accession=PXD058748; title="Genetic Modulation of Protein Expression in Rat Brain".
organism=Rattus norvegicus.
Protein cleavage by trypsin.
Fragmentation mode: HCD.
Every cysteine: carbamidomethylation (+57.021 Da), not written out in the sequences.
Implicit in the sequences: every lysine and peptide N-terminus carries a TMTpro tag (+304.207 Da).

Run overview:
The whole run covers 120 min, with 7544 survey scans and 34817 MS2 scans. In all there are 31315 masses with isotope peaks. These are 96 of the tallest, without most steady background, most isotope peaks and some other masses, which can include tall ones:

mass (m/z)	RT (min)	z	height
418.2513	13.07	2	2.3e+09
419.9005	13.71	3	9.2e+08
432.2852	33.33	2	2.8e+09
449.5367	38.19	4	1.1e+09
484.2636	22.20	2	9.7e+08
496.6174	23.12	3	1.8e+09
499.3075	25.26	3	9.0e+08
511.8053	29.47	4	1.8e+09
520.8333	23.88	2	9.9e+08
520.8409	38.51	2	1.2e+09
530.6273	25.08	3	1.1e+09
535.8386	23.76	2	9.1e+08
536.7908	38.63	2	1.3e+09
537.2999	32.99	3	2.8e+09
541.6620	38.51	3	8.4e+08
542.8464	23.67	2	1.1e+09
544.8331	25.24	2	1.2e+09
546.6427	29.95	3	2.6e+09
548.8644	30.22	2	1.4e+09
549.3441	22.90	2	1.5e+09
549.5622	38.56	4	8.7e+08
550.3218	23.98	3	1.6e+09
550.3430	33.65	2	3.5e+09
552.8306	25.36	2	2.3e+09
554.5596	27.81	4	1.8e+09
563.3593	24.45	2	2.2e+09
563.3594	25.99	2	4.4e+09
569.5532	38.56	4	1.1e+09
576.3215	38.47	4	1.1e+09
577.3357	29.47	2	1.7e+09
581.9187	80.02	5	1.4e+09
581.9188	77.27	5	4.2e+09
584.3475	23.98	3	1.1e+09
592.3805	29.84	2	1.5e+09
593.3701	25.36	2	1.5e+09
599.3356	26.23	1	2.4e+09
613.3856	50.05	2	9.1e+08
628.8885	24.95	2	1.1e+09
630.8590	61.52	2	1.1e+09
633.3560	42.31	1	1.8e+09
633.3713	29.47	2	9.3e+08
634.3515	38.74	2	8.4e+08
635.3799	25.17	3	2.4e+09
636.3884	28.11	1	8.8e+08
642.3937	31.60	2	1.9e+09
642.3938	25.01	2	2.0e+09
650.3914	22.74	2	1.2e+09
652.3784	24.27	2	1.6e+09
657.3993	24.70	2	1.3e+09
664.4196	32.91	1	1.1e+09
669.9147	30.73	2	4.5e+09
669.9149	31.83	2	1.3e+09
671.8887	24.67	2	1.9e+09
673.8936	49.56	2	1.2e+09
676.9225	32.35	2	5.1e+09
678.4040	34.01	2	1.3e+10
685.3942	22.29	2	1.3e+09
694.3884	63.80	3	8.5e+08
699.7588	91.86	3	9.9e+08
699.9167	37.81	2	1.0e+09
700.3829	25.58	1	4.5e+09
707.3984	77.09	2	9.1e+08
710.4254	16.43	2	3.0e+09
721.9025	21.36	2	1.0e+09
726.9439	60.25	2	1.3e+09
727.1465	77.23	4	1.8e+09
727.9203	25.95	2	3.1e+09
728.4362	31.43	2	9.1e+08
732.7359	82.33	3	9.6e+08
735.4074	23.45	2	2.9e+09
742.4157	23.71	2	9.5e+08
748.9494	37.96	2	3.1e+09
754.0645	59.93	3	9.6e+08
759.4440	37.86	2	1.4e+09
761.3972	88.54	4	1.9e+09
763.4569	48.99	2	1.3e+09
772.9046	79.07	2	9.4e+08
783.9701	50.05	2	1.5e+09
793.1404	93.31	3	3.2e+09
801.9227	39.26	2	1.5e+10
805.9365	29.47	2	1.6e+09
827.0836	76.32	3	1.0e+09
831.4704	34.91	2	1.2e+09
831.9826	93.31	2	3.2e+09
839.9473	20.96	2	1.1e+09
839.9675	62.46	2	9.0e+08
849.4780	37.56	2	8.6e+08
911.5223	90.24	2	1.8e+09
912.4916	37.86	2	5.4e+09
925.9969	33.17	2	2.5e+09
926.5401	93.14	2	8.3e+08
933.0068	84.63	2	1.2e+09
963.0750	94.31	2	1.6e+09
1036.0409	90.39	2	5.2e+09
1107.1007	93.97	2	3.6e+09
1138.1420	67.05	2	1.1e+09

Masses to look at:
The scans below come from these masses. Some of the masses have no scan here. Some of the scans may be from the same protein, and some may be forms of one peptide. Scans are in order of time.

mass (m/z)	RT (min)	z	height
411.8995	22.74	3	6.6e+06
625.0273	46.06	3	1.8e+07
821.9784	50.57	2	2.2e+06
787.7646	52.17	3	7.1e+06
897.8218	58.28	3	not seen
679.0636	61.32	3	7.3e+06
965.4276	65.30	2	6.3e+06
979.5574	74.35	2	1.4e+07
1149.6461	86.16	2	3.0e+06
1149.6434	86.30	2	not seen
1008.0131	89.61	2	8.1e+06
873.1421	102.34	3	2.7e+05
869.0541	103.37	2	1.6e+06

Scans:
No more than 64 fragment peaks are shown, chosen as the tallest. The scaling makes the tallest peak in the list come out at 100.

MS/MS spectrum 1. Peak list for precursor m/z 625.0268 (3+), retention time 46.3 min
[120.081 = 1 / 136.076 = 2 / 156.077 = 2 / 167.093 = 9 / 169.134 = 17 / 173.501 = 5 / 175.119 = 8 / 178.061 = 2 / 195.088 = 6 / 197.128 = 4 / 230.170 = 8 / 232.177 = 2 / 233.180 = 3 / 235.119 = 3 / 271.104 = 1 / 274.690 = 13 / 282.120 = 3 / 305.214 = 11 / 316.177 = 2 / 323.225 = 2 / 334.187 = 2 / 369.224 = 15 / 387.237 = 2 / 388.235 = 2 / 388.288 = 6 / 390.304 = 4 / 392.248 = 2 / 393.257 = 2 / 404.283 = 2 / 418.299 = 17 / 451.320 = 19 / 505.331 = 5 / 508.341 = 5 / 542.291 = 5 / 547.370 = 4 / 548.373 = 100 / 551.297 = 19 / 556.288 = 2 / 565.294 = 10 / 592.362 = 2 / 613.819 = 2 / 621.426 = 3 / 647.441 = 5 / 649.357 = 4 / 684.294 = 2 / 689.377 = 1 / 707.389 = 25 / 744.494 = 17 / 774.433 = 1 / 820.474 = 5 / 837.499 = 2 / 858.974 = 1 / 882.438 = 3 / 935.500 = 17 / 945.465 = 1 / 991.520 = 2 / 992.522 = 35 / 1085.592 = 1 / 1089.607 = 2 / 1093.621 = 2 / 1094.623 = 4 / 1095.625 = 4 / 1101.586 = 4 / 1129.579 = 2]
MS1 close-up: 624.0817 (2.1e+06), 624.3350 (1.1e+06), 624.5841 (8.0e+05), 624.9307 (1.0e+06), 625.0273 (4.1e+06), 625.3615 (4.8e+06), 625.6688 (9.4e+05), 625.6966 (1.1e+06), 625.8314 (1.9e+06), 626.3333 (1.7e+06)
Top hit: ISSDLDGHPVPK
Assignment confidence: confident
Runners-up: n/a
From: Transketolase (Tkt, P50137)
Explained peaks:
167.09,internal-GH-CO
169.13,internal-PV-CO
195.09,internal-GH
197.13,internal-PV
235.12,internal-HP
274.69,y2 2+
305.21,whole tag
334.19,internal-HPV
390.30,a1
418.30,b1
451.32,y1
505.33,b2
548.37,y2
556.29,b8-H2O 2+
565.29,b8 2+
592.36,b3
613.82,b9 2+
647.44,y3
689.38,b4-H2O
707.39,b4
744.49,y4
820.47,b5
935.50,b6
992.52,b7
1101.59,a8
1129.58,b8

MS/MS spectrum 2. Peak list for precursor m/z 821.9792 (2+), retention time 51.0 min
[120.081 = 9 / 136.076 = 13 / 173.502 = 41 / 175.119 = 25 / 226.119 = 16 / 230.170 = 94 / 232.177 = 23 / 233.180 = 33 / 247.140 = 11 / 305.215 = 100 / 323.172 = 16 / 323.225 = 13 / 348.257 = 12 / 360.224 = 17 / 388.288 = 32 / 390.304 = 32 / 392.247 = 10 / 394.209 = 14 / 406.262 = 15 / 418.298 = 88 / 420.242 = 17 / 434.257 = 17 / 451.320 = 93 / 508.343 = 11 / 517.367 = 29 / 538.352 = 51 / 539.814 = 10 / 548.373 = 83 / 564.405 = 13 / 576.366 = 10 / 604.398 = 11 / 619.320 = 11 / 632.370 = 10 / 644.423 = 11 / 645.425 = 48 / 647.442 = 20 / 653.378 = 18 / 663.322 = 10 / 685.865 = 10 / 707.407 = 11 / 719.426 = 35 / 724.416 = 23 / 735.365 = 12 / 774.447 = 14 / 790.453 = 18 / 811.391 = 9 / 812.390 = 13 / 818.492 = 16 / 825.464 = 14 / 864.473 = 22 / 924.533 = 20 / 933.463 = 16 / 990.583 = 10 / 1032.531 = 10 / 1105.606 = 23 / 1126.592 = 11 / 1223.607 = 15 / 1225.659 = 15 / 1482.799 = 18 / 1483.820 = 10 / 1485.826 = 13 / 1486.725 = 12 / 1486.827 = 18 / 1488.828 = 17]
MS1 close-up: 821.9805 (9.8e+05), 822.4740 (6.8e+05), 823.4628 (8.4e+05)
Top hit: LVSDVTADSK
Assignment confidence: confident
Runners-up: n/a
From: Phospholipase D family, member 5 (Pld5, F1MA92)
Explained peaks:
305.22,whole tag
390.30,a1
418.30,b1
451.32,y1
517.37,b2
538.35,y2
604.40,b3
653.38,y3
719.43,b4
724.42,y4
818.49,b5
825.46,y5
924.53,y6
990.58,b7
1105.61,b8
1126.59,y8
1225.66,y9

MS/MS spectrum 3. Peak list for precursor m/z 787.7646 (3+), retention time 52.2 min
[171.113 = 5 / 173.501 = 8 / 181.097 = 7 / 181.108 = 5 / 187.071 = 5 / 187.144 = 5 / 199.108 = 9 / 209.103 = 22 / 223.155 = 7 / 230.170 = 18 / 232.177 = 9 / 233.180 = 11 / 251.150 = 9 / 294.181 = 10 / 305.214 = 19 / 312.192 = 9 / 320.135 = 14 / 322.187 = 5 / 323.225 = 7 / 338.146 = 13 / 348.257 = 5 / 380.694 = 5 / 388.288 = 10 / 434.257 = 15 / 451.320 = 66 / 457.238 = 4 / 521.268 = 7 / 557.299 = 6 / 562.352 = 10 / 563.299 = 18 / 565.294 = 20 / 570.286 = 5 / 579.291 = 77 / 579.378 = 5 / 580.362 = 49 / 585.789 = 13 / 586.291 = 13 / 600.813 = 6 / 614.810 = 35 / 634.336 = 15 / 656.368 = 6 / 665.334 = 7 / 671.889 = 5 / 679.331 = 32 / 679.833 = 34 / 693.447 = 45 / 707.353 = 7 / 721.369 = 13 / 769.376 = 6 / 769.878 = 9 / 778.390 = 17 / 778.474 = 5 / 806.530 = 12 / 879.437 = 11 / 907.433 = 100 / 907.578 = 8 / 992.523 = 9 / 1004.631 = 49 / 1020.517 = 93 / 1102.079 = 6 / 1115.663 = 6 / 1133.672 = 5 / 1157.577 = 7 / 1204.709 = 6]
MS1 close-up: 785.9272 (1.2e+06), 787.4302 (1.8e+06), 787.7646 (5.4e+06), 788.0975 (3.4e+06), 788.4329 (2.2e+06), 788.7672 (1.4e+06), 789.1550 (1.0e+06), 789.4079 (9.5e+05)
Top hit: EEASGELHAEPTIIEK
Assignment confidence: confident
Runners-up: n/a
From: Synemin (Synm, G3V9G5)
Explained peaks:
171.11,internal-PT-CO
181.10,internal-PT-H2O
181.11,internal-HA-CO
187.07,internal-GE
199.11,internal-PT
209.10,internal-HA
223.16,internal-LH-CO
251.15,internal-LH
294.18,internal-PTI-H2O
305.21,whole tag
312.19,internal-PTI
320.14,internal-HAE-H2O
322.19,internal-LHA
338.15,internal-HAE
434.26,b1
451.32,y1
562.35,y2-H2O
563.30,b2
570.29,b8-H2O 2+
579.29,b8 2+
580.36,y2
614.81,b9 2+
634.34,b3
679.33,b10 2+
679.83,b10 2+ isotope
693.45,y3
721.37,b4
769.38,b12-H2O 2+
769.88,b12-H2O 2+ isotope
778.39,b5
806.53,y4
879.44,a6
907.43,b6
907.58,y5
992.52,a7
1004.63,y6
1020.52,b7
1115.66,y7-H2O
1133.67,y7
1157.58,b8
1204.71,y8

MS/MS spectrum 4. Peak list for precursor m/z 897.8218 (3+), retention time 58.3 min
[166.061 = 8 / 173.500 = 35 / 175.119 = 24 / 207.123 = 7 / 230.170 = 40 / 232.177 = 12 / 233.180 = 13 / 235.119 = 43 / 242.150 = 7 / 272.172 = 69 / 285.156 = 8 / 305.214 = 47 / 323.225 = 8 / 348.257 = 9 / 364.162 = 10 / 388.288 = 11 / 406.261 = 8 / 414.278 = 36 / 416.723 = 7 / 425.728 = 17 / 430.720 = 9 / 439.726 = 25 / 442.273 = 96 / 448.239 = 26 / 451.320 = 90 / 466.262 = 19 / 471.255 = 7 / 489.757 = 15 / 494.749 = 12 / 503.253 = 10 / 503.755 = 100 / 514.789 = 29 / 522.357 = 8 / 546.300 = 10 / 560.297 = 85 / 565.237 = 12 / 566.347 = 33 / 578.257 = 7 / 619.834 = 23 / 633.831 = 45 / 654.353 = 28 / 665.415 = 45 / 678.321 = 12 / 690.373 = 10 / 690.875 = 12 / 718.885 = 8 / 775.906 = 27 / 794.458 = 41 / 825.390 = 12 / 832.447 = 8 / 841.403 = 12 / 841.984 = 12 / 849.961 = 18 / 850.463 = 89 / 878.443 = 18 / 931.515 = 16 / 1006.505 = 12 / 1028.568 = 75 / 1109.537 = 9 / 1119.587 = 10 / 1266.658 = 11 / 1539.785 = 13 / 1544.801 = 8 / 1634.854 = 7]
Top hit: HPDSHQLFIGNLPHEVDK
Assignment confidence: confident
Runners-up: n/a
From: Ras GTPase-activating protein-binding protein 1 (G3bp1, D3ZYS7)
Explained peaks:
207.12,internal-PH-CO
235.12,internal-PH
242.15,internal-QL
285.16,internal-IGN
305.21,whole tag
364.16,internal-PHE
414.28,a1
430.72,b5-H2O 2+
439.73,b5 2+
442.27,b1
451.32,y1
466.26,y5 2+
494.75,b6-H2O 2+
503.76,b6 2+
514.79,y6 2+
560.30,b7 2+
565.24,internal-PDSHQ
566.35,y2
578.26,internal-PHEVD
619.83,y8-NH3 2+
633.83,b8 2+
654.35,b3
665.42,y3
678.32,internal-PDSHQL
690.37,b9 2+
690.88,b9 2+ isotope
718.89,b10 2+
775.91,b11 2+
794.46,y4
832.45,b12 2+
878.44,b5
931.52,y5
1006.51,b6
1028.57,y6
1119.59,b7
1266.66,b8

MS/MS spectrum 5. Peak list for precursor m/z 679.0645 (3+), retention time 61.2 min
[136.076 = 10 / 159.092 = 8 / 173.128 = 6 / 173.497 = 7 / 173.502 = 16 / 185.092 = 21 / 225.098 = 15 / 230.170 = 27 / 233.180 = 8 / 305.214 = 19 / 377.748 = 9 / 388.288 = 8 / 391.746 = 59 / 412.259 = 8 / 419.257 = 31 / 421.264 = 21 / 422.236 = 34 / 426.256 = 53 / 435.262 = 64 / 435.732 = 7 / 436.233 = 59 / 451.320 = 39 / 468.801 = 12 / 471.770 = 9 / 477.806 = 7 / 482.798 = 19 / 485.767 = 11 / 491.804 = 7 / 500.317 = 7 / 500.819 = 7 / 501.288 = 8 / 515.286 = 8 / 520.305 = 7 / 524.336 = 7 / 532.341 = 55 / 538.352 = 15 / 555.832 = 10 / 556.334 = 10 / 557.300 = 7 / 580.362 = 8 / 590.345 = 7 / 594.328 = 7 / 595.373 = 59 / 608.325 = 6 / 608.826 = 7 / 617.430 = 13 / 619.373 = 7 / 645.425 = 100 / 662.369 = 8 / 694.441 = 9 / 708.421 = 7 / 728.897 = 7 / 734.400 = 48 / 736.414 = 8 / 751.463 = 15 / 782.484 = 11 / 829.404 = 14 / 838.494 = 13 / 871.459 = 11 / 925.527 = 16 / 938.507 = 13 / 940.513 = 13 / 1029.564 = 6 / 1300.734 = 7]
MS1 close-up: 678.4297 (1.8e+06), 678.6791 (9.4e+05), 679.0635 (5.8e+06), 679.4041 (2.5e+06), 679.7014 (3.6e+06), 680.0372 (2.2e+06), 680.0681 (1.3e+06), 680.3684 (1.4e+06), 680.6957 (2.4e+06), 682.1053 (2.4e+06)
Top hit: NLLHSLQSSGVGSK
Assignment confidence: confident
Runners-up: n/a
From: Stalled ribosome sensor GCN1 (Gcn1, F1LRI5)
Explained peaks:
225.10,internal-HS
305.21,whole tag
391.75,b4 2+
419.26,b1
426.26,b5-H2O 2+
435.26,b5 2+
451.32,y1
482.80,b6-H2O 2+
491.80,b6 2+
532.34,b2
538.35,y2
555.83,b7 2+
556.33,b7 2+ isotope
590.35,b8-H2O 2+
595.37,y3
617.43,a3
645.43,b3
662.37,b10-H2O 2+
694.44,y4
751.46,y5
782.48,b4
838.49,y6
925.53,y7

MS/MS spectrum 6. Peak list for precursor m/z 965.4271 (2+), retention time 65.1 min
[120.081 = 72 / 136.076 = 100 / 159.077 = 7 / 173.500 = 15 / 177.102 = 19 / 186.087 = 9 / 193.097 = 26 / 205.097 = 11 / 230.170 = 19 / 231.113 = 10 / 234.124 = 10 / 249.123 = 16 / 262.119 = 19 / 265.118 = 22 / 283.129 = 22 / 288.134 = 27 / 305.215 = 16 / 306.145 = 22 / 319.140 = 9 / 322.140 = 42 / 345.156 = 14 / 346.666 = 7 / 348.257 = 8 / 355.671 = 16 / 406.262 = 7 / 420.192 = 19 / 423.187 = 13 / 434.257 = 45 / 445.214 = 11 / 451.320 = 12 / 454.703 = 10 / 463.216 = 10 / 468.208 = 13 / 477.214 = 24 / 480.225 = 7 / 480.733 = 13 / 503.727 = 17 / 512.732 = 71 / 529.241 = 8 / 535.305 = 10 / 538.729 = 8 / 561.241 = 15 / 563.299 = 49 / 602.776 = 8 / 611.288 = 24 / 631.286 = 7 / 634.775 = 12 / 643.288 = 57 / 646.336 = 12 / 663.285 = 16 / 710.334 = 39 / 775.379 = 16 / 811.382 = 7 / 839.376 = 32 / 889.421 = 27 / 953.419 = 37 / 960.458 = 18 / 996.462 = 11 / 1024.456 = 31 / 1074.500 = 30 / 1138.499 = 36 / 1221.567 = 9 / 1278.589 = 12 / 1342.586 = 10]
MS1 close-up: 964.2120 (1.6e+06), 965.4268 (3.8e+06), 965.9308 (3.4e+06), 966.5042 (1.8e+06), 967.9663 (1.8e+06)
Top hit: EEM(+15.99)ENANFGFTGYT
Assignment confidence: confident
Runners-up: n/a
From: NADH dehydrogenase [ubiquinone] 1 alpha subcomplex subunit 13 (rCG_38845, A6KAA4)
Explained peaks:
120.08,imm. F
136.08,imm. Y
159.08,internal-TG
177.10,internal-FG-CO
186.09,internal-NA
205.10,internal-FG
231.11,internal-FT-H2O
234.12,internal-NF-CO
249.12,internal-FT
262.12,internal-NF
265.12,y2-H2O
283.13,y2
288.13,internal-GFT-H2O
305.22,whole tag
306.15,internal-GFT
319.14,internal-NFG
322.14,y3-H2O
406.26,a1
423.19,y4-H2O
434.26,b1
535.31,a2
563.30,b2
646.34,b3-CH4SO
710.33,b3
775.38,b4-CH4SO
811.38,a4
839.38,b4
889.42,b5-CH4SO
953.42,b5
960.46,b6-CH4SO
996.46,a6
1024.46,b6
1074.50,b7-CH4SO
1138.50,b7
1221.57,b8-CH4SO
1278.59,b9-CH4SO
1342.59,b9

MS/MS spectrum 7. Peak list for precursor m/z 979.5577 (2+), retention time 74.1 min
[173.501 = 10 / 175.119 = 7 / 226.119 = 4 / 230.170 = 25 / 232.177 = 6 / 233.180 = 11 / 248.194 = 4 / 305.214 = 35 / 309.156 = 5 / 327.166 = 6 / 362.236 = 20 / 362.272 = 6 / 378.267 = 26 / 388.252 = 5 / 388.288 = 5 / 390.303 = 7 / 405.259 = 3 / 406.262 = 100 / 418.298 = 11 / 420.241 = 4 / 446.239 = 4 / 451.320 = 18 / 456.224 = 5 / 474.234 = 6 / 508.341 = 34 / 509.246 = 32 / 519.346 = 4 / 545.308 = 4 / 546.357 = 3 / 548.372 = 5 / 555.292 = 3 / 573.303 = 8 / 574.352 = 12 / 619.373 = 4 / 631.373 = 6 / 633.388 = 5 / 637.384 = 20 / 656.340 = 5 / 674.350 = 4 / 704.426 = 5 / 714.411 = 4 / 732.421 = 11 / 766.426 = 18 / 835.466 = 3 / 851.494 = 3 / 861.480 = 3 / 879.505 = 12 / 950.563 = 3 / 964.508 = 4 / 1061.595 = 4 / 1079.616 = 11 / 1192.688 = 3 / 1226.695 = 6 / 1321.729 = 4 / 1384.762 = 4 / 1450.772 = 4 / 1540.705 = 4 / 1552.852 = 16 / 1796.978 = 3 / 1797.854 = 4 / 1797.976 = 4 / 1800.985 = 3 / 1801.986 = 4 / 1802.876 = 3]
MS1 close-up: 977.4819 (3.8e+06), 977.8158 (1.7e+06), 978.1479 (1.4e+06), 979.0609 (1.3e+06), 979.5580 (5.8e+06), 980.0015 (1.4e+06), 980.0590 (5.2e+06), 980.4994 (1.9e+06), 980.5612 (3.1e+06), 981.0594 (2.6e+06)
Top hit: TPAGTFVTLEEGK
Assignment confidence: confident
Runners-up: n/a
From: Nicotinamide phosphoribosyltransferase (Nampt, Q80Z29)
Explained peaks:
226.12,internal-PAG
305.21,whole tag
327.17,internal-PAGT
378.27,a1
406.26,b1
451.32,y1
474.23,internal-PAGTF
508.34,y2
546.36,a3
573.30,internal-PAGTFV
574.35,b3
619.37,y3-H2O
631.37,b4
637.38,y3
704.43,a5
714.41,b5-H2O
732.42,b5
766.43,y4
861.48,b6-H2O
1061.60,b8-H2O
1192.69,b9
1226.70,y8
1321.73,b10
1384.76,y10
1450.77,b11
1552.85,y12

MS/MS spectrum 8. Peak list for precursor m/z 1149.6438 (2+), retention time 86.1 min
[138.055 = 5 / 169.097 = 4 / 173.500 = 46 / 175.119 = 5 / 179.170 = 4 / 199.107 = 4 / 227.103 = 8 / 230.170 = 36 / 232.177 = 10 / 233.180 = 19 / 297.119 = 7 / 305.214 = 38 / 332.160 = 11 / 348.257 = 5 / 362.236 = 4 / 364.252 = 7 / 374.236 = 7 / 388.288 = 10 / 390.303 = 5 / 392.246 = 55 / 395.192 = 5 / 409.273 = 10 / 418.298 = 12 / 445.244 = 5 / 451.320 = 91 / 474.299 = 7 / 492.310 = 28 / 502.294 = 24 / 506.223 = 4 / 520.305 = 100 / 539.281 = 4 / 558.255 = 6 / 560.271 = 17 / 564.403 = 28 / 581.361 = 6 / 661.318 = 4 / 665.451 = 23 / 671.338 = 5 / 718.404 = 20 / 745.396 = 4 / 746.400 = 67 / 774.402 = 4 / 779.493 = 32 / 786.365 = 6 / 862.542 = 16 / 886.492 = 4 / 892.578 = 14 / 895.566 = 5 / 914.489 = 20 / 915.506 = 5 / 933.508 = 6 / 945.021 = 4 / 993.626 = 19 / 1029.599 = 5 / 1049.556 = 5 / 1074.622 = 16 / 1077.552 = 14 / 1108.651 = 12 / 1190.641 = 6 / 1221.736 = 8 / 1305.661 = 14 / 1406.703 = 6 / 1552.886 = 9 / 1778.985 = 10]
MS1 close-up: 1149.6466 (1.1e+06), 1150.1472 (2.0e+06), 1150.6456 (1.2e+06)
Top hit: SQPEPAYLDTLNTLK
Assignment confidence: confident
Runners-up: n/a
From: Utrophin (Utrn, G3V7L1)
Explained peaks:
169.10,internal-PA
199.11,internal-PE-CO
227.10,internal-PE
305.21,whole tag
332.16,internal-PAY
364.25,a1
392.25,b1
395.19,internal-PEPA
445.24,internal-PAYL
451.32,y1
492.31,a2
502.29,b2-H2O
520.31,b2
558.26,internal-PEPAY
560.27,internal-PAYLD
564.40,y2
661.32,internal-PAYLDT
665.45,y3
671.34,internal-PEPAYL
718.40,a4
746.40,b4
779.49,y4
886.49,a6
892.58,y5
914.49,b6
945.02,y14-H2O 2+
993.63,y6
1049.56,a7
1077.55,b7
1108.65,y7
1190.64,b8
1221.74,y8
1305.66,b9
1406.70,b10
1552.89,y11
1778.99,y13

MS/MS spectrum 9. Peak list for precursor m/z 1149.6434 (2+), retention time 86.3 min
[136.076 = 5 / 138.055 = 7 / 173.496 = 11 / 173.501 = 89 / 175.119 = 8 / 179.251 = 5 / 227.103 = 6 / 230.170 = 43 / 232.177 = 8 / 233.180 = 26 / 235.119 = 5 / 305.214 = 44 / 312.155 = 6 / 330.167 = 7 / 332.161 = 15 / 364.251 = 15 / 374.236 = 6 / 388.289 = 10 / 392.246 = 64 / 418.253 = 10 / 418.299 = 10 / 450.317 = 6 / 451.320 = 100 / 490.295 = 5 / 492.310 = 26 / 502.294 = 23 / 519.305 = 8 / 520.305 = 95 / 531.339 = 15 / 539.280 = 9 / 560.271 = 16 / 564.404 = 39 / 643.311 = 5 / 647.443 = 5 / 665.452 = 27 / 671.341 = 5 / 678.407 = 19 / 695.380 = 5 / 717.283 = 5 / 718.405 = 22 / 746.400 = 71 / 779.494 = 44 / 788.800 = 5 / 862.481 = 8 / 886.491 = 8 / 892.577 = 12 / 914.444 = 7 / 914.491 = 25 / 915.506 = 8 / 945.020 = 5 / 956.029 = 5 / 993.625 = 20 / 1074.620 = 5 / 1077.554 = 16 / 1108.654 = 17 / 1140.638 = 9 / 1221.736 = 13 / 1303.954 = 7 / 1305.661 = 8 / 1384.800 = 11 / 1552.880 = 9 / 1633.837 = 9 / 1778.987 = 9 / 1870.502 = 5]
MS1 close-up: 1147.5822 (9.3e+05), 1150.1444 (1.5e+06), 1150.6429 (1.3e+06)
Same precursor as scan 8 and at about the same time. Recurring here: scan 8's y3, y4, y5, y6, y7, y8, y11 and y13.
Top hit: SQPEPAYLDTLNTLK
Assignment confidence: confident
Runners-up: n/a
From: Utrophin (Utrn, G3V7L1)
Explained peaks:
136.08,imm. Y
227.10,internal-PE
305.21,whole tag
312.16,internal-LDT-H2O
330.17,internal-LDT
332.16,internal-PAY
364.25,a1
392.25,b1
451.32,y1
492.31,a2
502.29,b2-H2O
520.31,b2
560.27,internal-PAYLD
564.40,y2
647.44,y3-H2O
665.45,y3
671.34,internal-PEPAYL
718.41,a4
746.40,b4
779.49,y4
886.49,a6
892.58,y5
914.49,b6
945.02,y14-H2O 2+
993.63,y6
1077.55,b7
1108.65,y7
1140.64,p-H2O 2+
1221.74,y8
1305.66,b9
1384.80,y9
1552.88,y11
1633.84,b12
1778.99,y13

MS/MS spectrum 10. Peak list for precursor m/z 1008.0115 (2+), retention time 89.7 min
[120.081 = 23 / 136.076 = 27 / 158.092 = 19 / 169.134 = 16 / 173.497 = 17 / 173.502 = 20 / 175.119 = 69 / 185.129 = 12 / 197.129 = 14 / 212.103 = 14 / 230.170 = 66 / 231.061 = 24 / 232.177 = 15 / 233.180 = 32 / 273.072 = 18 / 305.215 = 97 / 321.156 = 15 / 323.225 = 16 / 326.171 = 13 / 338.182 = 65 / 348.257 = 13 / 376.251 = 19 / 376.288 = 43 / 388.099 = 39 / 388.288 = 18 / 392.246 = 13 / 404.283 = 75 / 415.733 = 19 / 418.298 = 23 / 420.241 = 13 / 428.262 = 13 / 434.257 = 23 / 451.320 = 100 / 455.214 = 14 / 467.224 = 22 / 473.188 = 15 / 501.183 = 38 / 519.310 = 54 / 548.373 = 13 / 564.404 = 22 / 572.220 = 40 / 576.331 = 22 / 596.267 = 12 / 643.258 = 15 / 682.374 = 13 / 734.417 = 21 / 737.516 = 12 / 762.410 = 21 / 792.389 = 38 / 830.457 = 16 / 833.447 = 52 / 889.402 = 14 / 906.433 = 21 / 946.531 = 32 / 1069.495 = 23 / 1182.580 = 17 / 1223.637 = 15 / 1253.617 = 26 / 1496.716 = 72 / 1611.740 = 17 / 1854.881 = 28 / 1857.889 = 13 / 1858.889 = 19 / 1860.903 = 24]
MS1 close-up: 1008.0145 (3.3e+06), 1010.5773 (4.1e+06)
Top hit: VDGWAIYNPVEEYR
Assignment confidence: confident
Runners-up: n/a
From: Myotubularin (Mtm1, Q6AXQ4)
Explained peaks:
136.08,imm. Y
158.09,y1-NH3
169.13,internal-PV-CO
175.12,y1
185.13,internal-AI
197.13,internal-PV
212.10,internal-NP
305.22,whole tag
321.16,y2-NH3
326.17,internal-PVE
338.18,y2
376.29,a1
404.28,b1
455.21,internal-PVEE
467.22,y3
519.31,b2
576.33,b3
596.27,y4
734.42,a4
762.41,b4
792.39,y6
833.45,b5
889.40,y7-NH3
906.43,y7
946.53,b6
1069.50,y8
1182.58,y9
1223.64,b8
1253.62,y10
1496.72,y12
1611.74,y13

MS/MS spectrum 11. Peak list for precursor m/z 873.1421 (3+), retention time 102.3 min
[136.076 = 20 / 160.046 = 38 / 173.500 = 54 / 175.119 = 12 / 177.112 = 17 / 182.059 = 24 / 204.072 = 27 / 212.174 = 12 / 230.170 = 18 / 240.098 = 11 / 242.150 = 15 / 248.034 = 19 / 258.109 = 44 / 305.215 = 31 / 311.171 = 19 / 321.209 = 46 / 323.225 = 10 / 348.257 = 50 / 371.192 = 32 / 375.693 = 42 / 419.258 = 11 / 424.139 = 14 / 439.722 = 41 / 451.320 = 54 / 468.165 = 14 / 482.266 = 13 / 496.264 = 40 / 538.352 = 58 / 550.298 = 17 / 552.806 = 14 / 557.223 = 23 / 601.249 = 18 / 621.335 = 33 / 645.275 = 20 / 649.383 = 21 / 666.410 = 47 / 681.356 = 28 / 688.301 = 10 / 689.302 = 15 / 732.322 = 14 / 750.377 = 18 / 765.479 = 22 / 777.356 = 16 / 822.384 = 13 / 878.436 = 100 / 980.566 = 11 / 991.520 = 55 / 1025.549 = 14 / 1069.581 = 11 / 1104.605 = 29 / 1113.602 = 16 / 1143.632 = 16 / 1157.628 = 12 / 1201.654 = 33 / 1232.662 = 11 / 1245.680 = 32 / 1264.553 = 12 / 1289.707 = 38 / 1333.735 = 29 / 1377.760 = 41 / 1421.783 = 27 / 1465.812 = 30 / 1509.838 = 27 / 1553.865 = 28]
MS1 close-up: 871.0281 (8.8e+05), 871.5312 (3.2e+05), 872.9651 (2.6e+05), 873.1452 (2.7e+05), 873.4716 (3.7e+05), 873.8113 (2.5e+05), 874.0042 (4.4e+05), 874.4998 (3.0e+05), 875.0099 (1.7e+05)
Top hit: NMAEQIIQEIYSQVQSK
Assignment confidence: confident
Runners-up: n/a
From: Transketolase (Tkt, P50137)
Explained peaks:
136.08,imm. Y
305.22,whole tag
371.19,internal-EQI
419.26,b1
451.32,y1
538.35,y2
550.30,b2
621.34,b3
649.38,y3-NH3
666.41,y3
750.38,b4
765.48,y4
878.44,b5
980.57,y6
991.52,b6
1104.61,b7
1143.63,y7
1232.66,b8

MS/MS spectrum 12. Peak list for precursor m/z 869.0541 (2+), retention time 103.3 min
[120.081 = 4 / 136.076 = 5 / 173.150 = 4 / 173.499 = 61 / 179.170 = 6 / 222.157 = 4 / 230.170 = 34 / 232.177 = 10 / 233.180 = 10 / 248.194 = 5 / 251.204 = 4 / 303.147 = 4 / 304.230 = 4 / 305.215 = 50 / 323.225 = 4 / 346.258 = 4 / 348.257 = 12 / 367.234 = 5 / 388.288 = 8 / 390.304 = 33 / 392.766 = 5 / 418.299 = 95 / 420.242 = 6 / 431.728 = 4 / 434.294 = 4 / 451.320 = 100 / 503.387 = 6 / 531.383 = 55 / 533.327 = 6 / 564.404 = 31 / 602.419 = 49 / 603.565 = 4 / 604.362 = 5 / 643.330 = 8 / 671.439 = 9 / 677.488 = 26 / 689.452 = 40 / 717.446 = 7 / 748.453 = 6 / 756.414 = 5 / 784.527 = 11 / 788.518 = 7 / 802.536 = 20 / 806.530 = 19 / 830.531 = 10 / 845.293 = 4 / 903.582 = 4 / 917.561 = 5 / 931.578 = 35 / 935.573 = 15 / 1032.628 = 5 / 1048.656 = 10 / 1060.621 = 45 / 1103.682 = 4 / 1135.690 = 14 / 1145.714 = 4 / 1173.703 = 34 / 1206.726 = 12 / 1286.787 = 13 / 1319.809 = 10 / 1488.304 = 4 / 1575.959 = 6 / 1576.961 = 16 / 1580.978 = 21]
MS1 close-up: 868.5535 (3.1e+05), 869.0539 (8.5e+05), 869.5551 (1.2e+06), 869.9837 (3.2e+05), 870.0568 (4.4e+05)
Top hit: LLASLEELIK
Assignment confidence: confident
Runners-up: n/a
From: Utrophin (Utrn, G3V7L1)
Explained peaks:
305.22,whole tag
390.30,a1
418.30,b1
434.29,y1-NH3
451.32,y1
503.39,a2
531.38,b2
564.40,y2
602.42,b3
671.44,b4-H2O
677.49,y3
689.45,b4
784.53,b5-H2O
788.52,y4-H2O
802.54,b5
806.53,y4
903.58,a6
917.56,y5-H2O
931.58,b6
935.57,y5
1032.63,a7
1048.66,y6
1060.62,b7
1135.69,y7
1145.71,a8
1173.70,b8
1206.73,y8
1286.79,b9
1319.81,y9

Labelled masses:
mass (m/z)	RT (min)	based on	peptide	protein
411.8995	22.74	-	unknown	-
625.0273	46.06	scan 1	ISSDLDGHPVPK	Tkt
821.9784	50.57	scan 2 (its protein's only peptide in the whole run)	LVSDVTADSK	Pld5 (rests on one peptide)
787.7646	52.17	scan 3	EEASGELHAEPTIIEK	Synm
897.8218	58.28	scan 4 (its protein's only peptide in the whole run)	HPDSHQLFIGNLPHEVDK	G3bp1 (rests on one peptide)
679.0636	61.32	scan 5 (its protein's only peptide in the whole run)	NLLHSLQSSGVGSK	Gcn1 (rests on one peptide)
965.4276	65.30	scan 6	EEM(+15.99)ENANFGFTGYT	NADH dehydrogenase [ubiquinone] 1 alpha subcomplex subunit 13 (A6KAA4)
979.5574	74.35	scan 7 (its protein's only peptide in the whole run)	TPAGTFVTLEEGK	Nampt (rests on one peptide)
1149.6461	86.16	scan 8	SQPEPAYLDTLNTLK	Utrn
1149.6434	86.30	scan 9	SQPEPAYLDTLNTLK	Utrn
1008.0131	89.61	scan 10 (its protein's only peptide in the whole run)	VDGWAIYNPVEEYR	Mtm1 (rests on one peptide)
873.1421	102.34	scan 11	NMAEQIIQEIYSQVQSK	Tkt
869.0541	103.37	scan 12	LLASLEELIK	Utrn

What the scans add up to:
- Scans 1 and 11: 2 peptides of Transketolase (Tkt, P50137). These scans cover residues 103-114 and 265-281 of its 623 residues.
- Scans 8, 9 and 12: 2 peptides of Utrophin (Utrn, G3V7L1). These scans cover residues 906-920 and 2551-2560 of its 3419 residues.